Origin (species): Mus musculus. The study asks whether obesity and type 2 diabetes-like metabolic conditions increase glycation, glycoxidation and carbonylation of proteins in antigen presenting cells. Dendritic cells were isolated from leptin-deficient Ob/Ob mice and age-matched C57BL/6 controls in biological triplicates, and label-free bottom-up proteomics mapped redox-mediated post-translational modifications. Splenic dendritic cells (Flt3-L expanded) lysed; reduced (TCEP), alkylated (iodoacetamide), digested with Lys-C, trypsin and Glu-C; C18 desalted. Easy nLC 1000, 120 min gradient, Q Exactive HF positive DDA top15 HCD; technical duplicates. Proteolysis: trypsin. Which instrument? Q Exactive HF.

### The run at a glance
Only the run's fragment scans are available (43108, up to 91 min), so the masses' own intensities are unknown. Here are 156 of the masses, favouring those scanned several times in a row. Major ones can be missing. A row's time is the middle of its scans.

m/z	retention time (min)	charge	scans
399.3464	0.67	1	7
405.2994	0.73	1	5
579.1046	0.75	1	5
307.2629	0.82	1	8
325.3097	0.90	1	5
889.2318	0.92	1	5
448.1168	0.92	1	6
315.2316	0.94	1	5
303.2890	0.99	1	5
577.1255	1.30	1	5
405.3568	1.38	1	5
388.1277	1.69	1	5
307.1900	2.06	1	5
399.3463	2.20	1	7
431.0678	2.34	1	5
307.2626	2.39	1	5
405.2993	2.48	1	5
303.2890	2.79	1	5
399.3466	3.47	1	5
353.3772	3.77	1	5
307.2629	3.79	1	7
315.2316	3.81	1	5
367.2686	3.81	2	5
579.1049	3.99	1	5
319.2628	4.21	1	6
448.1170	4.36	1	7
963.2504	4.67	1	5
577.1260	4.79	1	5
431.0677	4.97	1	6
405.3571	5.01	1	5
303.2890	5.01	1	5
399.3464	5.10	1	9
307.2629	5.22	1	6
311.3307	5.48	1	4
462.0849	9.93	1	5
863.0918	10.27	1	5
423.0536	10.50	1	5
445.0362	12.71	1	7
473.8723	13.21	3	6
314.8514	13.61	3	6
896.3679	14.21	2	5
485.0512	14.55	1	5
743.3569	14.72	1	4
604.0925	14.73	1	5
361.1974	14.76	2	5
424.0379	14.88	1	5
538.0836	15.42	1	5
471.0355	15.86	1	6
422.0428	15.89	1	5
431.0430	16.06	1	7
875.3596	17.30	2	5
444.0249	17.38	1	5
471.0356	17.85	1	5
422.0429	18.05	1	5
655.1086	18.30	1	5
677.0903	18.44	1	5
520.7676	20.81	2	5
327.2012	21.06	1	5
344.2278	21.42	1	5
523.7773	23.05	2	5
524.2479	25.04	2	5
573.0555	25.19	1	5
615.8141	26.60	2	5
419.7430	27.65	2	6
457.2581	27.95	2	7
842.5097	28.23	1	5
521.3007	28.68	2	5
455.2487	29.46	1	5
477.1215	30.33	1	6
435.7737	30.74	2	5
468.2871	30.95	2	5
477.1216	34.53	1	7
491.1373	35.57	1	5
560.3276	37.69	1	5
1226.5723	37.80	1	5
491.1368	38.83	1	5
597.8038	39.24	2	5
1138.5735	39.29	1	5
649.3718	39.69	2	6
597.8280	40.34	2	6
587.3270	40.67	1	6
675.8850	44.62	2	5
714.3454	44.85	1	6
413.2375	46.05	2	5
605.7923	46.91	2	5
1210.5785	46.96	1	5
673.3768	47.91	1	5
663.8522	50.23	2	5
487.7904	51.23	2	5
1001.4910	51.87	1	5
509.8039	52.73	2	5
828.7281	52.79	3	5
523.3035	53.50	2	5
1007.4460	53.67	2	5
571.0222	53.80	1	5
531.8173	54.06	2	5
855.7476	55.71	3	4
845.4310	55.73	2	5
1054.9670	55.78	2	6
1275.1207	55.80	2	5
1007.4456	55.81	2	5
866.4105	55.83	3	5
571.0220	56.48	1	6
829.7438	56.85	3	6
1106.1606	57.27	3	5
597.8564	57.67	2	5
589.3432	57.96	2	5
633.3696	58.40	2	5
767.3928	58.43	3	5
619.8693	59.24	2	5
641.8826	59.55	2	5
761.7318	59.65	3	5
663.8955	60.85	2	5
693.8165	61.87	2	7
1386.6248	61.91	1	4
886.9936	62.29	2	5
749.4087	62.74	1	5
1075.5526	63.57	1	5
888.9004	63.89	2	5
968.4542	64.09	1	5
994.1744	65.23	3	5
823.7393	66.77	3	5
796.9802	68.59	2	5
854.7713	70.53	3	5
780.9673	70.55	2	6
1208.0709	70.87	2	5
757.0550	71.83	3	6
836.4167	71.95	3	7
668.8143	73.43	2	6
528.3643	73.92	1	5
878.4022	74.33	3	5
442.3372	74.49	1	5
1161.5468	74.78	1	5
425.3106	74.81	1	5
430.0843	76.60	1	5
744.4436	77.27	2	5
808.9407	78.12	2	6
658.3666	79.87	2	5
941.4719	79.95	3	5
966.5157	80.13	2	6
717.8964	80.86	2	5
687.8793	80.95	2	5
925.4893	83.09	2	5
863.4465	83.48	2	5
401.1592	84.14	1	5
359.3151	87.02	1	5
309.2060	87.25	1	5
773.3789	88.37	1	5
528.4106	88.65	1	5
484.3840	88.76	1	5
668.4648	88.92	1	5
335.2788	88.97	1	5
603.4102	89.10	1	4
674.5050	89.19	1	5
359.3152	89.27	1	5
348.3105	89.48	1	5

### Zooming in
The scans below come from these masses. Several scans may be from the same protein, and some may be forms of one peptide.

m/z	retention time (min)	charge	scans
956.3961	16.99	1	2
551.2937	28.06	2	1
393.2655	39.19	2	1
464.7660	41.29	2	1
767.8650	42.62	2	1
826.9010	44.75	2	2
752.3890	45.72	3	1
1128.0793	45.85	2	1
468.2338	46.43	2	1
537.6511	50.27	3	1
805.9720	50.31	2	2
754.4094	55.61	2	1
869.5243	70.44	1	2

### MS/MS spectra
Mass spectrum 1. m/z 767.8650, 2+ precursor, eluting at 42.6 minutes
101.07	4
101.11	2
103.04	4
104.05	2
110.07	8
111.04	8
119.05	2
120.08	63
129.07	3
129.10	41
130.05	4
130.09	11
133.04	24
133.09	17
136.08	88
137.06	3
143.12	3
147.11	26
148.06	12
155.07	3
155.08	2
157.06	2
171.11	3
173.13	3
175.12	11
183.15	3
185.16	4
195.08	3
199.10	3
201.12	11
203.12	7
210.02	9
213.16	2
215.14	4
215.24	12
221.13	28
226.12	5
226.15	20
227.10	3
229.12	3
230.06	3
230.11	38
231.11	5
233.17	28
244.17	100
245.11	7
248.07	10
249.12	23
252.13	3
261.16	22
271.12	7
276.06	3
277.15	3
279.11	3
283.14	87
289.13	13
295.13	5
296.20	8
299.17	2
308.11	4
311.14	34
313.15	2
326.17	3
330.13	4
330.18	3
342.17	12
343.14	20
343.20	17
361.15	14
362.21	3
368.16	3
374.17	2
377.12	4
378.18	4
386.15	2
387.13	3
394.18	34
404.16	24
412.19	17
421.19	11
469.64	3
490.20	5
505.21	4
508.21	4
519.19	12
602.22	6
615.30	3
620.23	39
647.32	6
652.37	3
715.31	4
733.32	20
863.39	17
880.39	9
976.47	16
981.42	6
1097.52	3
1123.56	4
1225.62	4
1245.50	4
Candidates, best first:
* YFTFITDC(cam)KDPK 0.99
Protein: T-complex protein 1 subunit gamma (Cct3, P80318)
Assigned peaks: K immonium 101.11 | F immonium 120.08 | y1-H2O 129.10 | y1-NH3 130.09 | C(cam) immonium 133.04 | Y immonium 136.08 | y1 147.11 | int(IT) 215.14 | int(FT-CO) 221.13 | y2-H2O 226.15 | int(FT-H2O) 231.11 | y2 244.17 | int(DC(cam)-CO) 248.07 | int(FT) 249.12 | int(DC(cam)) 276.06 | a2 283.14 | int(C(cam)K) 289.13 | b2 311.14 | y3-NH3 342.17 | int(TFI) 362.21 | int(TDC(cam)) 377.12 | b3-H2O 394.18 | int(DC(cam)K) 404.16 | b3 412.19 | int(TDC(cam)K) 505.21 | int(DC(cam)KD) 519.19 | y5 647.32 | y7 863.39 | y8 976.47

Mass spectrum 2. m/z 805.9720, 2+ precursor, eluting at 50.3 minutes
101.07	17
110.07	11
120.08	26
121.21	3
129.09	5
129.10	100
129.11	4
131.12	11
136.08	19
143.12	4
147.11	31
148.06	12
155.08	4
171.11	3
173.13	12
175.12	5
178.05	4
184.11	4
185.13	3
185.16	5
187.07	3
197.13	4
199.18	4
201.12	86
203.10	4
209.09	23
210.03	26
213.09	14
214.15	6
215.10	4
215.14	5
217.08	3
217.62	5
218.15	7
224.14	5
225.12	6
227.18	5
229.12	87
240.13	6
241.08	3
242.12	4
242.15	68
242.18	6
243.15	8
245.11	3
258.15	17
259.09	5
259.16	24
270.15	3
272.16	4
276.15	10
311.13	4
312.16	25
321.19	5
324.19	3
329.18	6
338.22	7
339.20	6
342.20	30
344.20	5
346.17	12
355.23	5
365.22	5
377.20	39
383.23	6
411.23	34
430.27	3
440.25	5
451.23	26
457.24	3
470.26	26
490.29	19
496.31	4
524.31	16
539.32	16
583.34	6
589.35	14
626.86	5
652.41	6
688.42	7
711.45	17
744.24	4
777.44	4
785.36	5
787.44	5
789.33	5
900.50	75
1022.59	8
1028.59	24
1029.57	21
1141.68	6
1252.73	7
Candidates, best first:
* DIIQLKPDVVITEK 0.99
Protein: T-complex protein 1 subunit gamma (Cct3, P80318)
Assigned peaks: Q immonium 101.07 | y1-H2O 129.10 | y1 147.11 | int(IT-H2O) 197.13 | int(II-CO) 199.18 | a2 201.12 | int(PD) 213.09 | int(IQ-CO) 214.15 | int(DV) 215.10 | int(IT) 215.14 | int(II) 227.18 | b2 229.12 | int(IQ) 242.15 | y2-H2O 258.15 | y2 276.15 | int(PDV) 312.16 | b3-H2O 324.19 | b3 342.20 | int(IIQ) 355.23 | y3 377.20 | int(PDVV) 411.23 | int(KPDV) 440.25 | b4 470.26 | y4 490.29 | int(PDVVI) 524.31 | b5 583.34 | y5 589.35 | y11-NH3^2 626.86 | y6 688.42 | b6 711.45 | y8 900.50 | b9 1022.59 | y9 1028.59 | y10 1141.68 | y11-NH3 1252.73

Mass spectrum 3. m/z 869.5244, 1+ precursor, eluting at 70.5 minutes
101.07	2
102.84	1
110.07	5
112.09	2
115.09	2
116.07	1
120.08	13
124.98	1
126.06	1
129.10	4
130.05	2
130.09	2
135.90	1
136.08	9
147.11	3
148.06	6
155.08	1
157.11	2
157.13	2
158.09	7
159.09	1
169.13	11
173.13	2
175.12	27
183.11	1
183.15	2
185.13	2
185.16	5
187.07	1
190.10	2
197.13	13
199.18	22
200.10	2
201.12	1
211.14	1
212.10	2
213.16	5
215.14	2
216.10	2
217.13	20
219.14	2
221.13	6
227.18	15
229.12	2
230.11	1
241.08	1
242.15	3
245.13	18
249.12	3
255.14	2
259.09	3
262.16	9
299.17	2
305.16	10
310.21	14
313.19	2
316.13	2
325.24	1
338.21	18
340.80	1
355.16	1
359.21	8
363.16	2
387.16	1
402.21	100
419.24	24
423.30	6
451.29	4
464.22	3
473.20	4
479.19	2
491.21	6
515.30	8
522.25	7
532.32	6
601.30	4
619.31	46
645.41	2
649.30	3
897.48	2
Candidates, best first:
* (pyro)-QILLPFR 0.98
Protein: 2-oxoglutarate dehydrogenase complex component E1 (Ogdh, Q60597)
Assigned peaks: Q immonium 101.07 | R-NH3 immonium 112.09 | F immonium 120.08 | y1-H2O 157.11 | y1 175.12 | a2 197.13 | a3 310.21 | b3 338.21 | y3 419.24 | a4 423.30 | b4 451.29 | y4-NH3 515.30 | y4 532.32 | y5 645.41

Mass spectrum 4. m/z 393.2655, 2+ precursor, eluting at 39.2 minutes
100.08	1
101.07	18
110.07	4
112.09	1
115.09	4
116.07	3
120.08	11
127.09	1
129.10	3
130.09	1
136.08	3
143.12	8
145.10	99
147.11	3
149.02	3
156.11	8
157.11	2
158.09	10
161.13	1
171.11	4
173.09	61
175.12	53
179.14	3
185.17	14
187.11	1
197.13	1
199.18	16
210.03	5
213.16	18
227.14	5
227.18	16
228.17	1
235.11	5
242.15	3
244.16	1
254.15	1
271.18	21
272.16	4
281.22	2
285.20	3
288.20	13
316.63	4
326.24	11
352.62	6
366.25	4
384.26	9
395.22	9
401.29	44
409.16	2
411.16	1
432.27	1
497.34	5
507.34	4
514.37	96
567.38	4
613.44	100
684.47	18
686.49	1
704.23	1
Candidates, best first:
* TAVLLLR 0.99
Protein: T-complex protein 1 subunit gamma (Cct3, P80318)
Assigned peaks: R-NH3 immonium 112.09 | int(AV-CO) 143.12 | a2 145.10 | y1-H2O 157.11 | y1-NH3 158.09 | int(AV) 171.11 | b2 173.09 | y1 175.12 | int(VL-CO) 185.17 | int(LL-CO) 199.18 | int(VL) 213.16 | int(LL) 227.18 | a3 244.16 | b3-H2O 254.15 | y2-NH3 271.18 | b3 272.16 | y2 288.20 | int(VLL) 326.24 | prec-H2O^2 384.26 | y3 401.29 | y4-NH3 497.34 | y4 514.37 | y5 613.44 | y6 684.47

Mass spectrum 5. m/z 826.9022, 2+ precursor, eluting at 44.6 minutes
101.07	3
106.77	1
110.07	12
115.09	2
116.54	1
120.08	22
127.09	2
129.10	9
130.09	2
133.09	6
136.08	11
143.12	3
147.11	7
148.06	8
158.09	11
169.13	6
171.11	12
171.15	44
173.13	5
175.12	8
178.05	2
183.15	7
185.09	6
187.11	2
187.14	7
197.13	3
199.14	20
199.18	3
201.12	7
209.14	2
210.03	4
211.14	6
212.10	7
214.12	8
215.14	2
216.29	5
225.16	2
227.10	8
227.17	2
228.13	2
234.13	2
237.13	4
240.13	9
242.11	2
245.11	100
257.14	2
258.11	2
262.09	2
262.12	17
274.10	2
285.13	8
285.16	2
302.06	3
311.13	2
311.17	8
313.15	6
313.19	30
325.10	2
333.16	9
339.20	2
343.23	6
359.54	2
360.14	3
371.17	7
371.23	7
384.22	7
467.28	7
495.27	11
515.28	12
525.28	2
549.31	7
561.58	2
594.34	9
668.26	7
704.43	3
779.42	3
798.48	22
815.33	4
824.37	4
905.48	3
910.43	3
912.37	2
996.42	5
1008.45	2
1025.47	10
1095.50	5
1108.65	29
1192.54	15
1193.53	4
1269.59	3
Candidates, best first:
* VVNAPIFHVNSDDPE 0.99
Protein: 2-oxoglutarate dehydrogenase complex component E1 (Ogdh, Q60597)
Assigned peaks: H immonium 110.07 | F immonium 120.08 | y1 148.06 | a2 171.15 | b2 199.14 | y2-H2O 227.10 | y2 245.11 | b3 313.19 | y3 360.14 | int(PIFH) 495.27 | int(PIFHV) 594.34 | y8 912.37 | y11 1269.59

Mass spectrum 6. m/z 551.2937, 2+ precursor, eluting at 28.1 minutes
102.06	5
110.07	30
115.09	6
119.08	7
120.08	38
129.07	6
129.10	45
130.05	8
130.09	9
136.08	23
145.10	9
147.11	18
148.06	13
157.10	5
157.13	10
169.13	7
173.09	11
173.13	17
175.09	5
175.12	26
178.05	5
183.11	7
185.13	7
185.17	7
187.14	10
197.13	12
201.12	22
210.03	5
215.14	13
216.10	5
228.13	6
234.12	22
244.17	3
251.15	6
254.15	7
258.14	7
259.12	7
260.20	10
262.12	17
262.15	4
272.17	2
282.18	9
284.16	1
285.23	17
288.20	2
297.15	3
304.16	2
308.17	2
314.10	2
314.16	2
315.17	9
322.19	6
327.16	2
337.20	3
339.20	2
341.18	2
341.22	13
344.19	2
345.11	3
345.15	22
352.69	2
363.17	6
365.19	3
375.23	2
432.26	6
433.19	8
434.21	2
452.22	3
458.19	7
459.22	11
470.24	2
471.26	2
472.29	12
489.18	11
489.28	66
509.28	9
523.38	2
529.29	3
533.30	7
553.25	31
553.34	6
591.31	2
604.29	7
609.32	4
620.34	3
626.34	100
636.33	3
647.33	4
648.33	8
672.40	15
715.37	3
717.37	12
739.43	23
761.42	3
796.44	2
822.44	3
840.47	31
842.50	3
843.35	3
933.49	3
Candidates, best first:
* NFTIHGGLSR 0.99
Protein: 2-oxoglutarate dehydrogenase complex component E1 (Ogdh, Q60597)
Assigned peaks: H immonium 110.07 | F immonium 120.08 | int(LS-CO) 173.13 | y1 175.12 | int(LS-H2O) 183.11 | int(TI-CO) 187.14 | int(TI-H2O) 197.13 | int(LS) 201.12 | int(TI) 215.14 | int(GGL) 228.13 | a2 234.12 | int(IH) 251.15 | int(GLS) 258.14 | b2 262.12 | y2 262.15 | int(GGLS) 315.17 | b3-H2O 345.15 | b3 363.17 | int(IHGG) 365.19 | y4 432.26 | b4-NH3 459.22 | y5-H2O 471.26 | y5 489.28 | y6-NH3 609.32 | y6 626.34 | y7 739.43 | y8 840.47

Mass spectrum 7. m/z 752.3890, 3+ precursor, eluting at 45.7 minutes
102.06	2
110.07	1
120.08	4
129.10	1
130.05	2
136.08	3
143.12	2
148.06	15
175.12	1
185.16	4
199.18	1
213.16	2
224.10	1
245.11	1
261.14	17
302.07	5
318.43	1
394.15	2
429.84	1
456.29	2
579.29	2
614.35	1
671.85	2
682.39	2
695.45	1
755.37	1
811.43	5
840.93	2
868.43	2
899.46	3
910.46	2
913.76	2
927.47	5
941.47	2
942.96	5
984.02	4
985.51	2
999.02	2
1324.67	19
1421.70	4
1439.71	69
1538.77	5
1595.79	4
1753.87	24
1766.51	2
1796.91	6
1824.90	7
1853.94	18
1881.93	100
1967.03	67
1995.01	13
Candidates, best first:
* IVSRPEELREDDVGTGAGLLE 0.99
Protein: T-complex protein 1 subunit gamma (Cct3, P80318)
Assigned peaks: E immonium 102.06 | y1-H2O 130.05 | y1 148.06 | a2 185.16 | b2 213.16 | y2 261.14 | b4 456.29 | b6 682.39 | b7 811.43 | b16-H2O^2 868.43 | b18^2 941.47 | b11 1324.67 | b12-H2O 1421.70 | b12 1439.71 | b13 1538.77 | b14 1595.79 | b16 1753.87 | a17 1796.91 | b17 1824.90 | a18 1853.94 | b18 1881.93 | a19 1967.03 | b19 1995.01

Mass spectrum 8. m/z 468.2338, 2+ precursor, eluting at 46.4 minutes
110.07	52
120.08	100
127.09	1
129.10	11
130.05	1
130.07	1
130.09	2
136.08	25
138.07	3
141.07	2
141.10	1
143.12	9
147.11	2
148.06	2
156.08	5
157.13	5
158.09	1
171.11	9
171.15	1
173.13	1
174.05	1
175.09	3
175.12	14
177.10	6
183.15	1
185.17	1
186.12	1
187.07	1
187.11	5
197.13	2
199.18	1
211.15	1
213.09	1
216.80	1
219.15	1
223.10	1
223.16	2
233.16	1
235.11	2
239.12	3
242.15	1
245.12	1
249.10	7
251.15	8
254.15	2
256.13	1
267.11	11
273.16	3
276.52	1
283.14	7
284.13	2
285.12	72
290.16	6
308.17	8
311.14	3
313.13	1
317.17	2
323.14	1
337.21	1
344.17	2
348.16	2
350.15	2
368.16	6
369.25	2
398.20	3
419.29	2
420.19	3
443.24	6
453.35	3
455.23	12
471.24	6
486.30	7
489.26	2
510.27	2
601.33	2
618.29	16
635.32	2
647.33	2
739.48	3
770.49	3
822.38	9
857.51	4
Candidates, best first:
* LGFYGLHE 0.99
Protein: 2-oxoglutarate dehydrogenase complex component E1 (Ogdh, Q60597)
Assigned peaks: H immonium 110.07 | F immonium 120.08 | y1-H2O 130.05 | Y immonium 136.08 | a2 143.12 | y1 148.06 | b2 171.11 | int(LH-CO) 223.16 | int(LH) 251.15 | y2-H2O 267.11 | int(FY-CO) 283.14 | y2 285.12 | int(GLH) 308.17 | int(FY) 311.14 | int(GFY) 368.16 | y3 398.20 | y4 455.23 | int(YGLH) 471.24 | y5 618.29 | y7 822.38

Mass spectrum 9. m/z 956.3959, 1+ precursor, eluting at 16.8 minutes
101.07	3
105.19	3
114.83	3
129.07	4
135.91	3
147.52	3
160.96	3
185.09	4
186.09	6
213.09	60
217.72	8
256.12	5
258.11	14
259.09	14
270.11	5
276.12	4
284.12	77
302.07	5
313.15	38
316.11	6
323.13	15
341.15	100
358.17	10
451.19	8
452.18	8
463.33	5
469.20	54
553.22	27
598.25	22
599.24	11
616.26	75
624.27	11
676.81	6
Candidates, best first:
* (pyro)-QTGAPDAGQE 0.99
Protein: T-complex protein 1 subunit gamma (Cct3, P80318)
Assigned peaks: Q immonium 101.07 | int(GA) 129.07 | a2 185.09 | int(GQ) 186.09 | b2 213.09 | y2-H2O 258.11 | b3 270.11 | y2 276.12 | int(APD) 284.12 | a4 313.15 | b4 341.15 | int(PDAGQ) 469.20 | b6 553.22 | y6-H2O 598.25 | y6-NH3 599.24 | y6 616.26 | b7 624.27

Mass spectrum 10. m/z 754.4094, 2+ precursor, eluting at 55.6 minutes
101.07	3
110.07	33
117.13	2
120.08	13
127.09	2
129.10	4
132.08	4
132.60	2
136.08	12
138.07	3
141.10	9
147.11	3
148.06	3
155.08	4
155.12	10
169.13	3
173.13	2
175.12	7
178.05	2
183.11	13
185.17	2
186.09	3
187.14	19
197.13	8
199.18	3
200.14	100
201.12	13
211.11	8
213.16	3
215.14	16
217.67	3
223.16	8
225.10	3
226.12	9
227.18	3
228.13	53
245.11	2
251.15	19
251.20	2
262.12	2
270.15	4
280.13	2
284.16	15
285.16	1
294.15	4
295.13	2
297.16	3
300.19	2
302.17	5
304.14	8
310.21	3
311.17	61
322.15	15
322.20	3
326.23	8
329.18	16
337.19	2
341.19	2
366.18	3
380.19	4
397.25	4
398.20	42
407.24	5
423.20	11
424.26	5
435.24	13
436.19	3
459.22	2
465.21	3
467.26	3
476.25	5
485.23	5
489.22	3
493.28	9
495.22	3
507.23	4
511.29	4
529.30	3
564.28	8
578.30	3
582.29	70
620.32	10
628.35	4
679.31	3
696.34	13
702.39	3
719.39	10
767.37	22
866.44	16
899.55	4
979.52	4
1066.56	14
Candidates, best first:
* NITLSLVANPSHLE 0.99
Protein: 2-oxoglutarate dehydrogenase complex component E1 (Ogdh, Q60597)
Assigned peaks: H immonium 110.07 | y1 148.06 | int(LS-CO) 173.13 | int(LS-H2O) 183.11 | int(LV-CO) 185.17 | int(AN) 186.09 | int(IT-CO) 187.14 | int(IT-H2O) 197.13 | a2 200.14 | int(LS) 201.12 | b2-NH3 211.11 | int(LV) 213.16 | int(IT) 215.14 | int(HL-CO) 223.16 | int(SH) 225.10 | b2 228.13 | int(HL) 251.15 | int(TLS-H2O) 284.16 | int(VAN) 285.16 | int(SLV) 300.19 | int(TLS) 302.17 | int(PSH-H2O) 304.14 | b3-H2O 311.17 | int(PSH) 322.15 | b3 329.18 | y3-H2O 380.19 | y3 398.20 | b4-H2O 424.26 | int(PSHL) 435.24 | y4 485.23 | b5-H2O 511.29 | b5 529.30 | y5-H2O 564.28 | y5 582.29 | y6-NH3 679.31 | y6 696.34 | y7 767.37 | y8 866.44 | y9 979.52 | y10 1066.56

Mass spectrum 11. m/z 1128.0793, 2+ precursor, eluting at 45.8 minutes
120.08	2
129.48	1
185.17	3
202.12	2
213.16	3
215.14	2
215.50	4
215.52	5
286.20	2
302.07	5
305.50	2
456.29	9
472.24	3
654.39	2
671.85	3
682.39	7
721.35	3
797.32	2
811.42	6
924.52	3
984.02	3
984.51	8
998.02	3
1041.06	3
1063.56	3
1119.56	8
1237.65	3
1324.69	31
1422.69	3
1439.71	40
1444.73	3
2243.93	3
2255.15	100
The same neutral mass as scan 7, in a different charge state and at about the same time. Recurring here: scan 7's b2, b4, b6, b7, b11 and b12.
Candidates, best first:
* IVSRPEELREDDVGTGAGLLE 0.90
Protein: T-complex protein 1 subunit gamma (Cct3, P80318)
Assigned peaks: a2 185.17 | b2 213.16 | b4 456.29 | a6 654.39 | b6 682.39 | b7 811.42 | b8 924.52 | b19^2 998.02 | prec-NH3^2 1119.56 | b11 1324.69 | b12-NH3 1422.69 | b12 1439.71 | y14 1444.73 | prec 2255.15

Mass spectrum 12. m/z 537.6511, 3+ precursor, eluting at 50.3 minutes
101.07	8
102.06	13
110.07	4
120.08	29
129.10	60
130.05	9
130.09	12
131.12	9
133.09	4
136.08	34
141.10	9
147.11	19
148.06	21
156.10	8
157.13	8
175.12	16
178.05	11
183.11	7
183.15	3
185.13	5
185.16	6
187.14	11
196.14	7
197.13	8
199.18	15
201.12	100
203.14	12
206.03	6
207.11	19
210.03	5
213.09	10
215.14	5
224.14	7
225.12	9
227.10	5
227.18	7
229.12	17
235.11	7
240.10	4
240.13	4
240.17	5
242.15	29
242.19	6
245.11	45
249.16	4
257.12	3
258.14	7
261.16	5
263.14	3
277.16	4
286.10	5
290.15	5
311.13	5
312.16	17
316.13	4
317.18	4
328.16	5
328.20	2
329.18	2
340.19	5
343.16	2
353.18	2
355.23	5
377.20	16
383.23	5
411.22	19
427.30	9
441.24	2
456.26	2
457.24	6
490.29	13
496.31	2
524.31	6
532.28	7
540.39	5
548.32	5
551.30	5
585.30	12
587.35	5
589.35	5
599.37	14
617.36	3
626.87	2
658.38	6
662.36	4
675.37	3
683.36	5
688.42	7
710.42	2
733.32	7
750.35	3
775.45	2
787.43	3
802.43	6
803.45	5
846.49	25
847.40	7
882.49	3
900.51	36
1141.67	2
Same neutral mass as scan 2, in a different charge state and at about the same time. The peaks in common include scan 2's b2, y1, y3, y4, y5, y6, y8 and y10.
Candidates, best first:
* DIIQLKPDVVITEK 0.99
Protein: T-complex protein 1 subunit gamma (Cct3, P80318)
Assigned peaks: Q immonium 101.07 | E immonium 102.06 | y1-H2O 129.10 | y1-NH3 130.09 | y1 147.11 | a2 201.12 | b2 229.12 | y2-H2O 258.14 | int(PDV) 312.16 | int(IIQ) 355.23 | y3 377.20 | int(PDVV) 411.22 | y4 490.29 | int(PDVVI) 524.31 | y5 589.35 | y11-NH3^2 626.87 | y6 688.42 | y7 803.45 | y8-H2O 882.49 | y8 900.51 | y10 1141.67

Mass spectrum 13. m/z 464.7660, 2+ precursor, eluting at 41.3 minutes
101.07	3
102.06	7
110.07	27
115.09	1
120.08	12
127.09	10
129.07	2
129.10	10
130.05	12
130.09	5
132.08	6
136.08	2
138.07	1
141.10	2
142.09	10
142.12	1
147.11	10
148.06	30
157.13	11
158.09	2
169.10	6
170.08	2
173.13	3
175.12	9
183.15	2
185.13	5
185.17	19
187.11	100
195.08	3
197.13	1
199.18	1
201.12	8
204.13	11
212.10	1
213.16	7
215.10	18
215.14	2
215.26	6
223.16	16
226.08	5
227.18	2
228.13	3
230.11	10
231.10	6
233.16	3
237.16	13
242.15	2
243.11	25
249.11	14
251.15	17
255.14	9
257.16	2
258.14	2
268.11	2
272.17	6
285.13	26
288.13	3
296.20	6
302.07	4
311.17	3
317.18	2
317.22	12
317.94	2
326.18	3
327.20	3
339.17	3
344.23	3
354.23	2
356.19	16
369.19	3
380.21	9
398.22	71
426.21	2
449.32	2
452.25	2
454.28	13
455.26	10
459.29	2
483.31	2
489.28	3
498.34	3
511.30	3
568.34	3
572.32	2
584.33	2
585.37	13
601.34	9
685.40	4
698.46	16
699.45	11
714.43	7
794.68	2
Candidates, best first:
* DVLFHIGK 0.90
Protein: 2-oxoglutarate dehydrogenase complex component E1 (Ogdh, Q60597)
Assigned peaks: H immonium 110.07 | F immonium 120.08 | y1-H2O 129.10 | y1-NH3 130.09 | y1 147.11 | a2 187.11 | y2 204.13 | b2 215.10 | y3 317.22 | int(LFH) 398.22 | y4 454.28 | int(LFHI) 511.30 | y5 601.34 | y6 714.43

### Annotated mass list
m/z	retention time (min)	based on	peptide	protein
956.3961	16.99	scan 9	(pyro)-QTGAPDAGQE	Cct3
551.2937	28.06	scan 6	NFTIHGGLSR	Ogdh
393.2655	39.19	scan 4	TAVLLLR	Cct3
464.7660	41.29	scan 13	DVLFHIGK	Ogdh
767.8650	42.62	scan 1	YFTFITDC(cam)KDPK	Cct3
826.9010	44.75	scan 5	VVNAPIFHVNSDDPE	Ogdh
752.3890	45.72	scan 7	IVSRPEELREDDVGTGAGLLE	Cct3
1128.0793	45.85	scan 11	IVSRPEELREDDVGTGAGLLE	Cct3
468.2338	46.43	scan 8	LGFYGLHE	Ogdh
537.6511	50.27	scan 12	DIIQLKPDVVITEK	Cct3
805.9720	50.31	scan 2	DIIQLKPDVVITEK	Cct3
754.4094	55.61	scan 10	NITLSLVANPSHLE	Ogdh
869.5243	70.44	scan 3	(pyro)-QILLPFR	Ogdh

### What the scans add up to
- Scans 1, 2, 4, 7, 9, 11 and 12: 5 peptides of T-complex protein 1 subunit gamma (Cct3, P80318). These scans cover residues 281-294, 331-351, 359-370, 512-518 and 536-545 of its 545 residues.
- Scans 3, 5, 6, 8, 10 and 13: 6 peptides of 2-oxoglutarate dehydrogenase complex component E1 (Ogdh, Q60597). These scans cover residues 172-179, 365-378, 467-481, 612-619, 628-637 and 845-851 of its 1023 residues.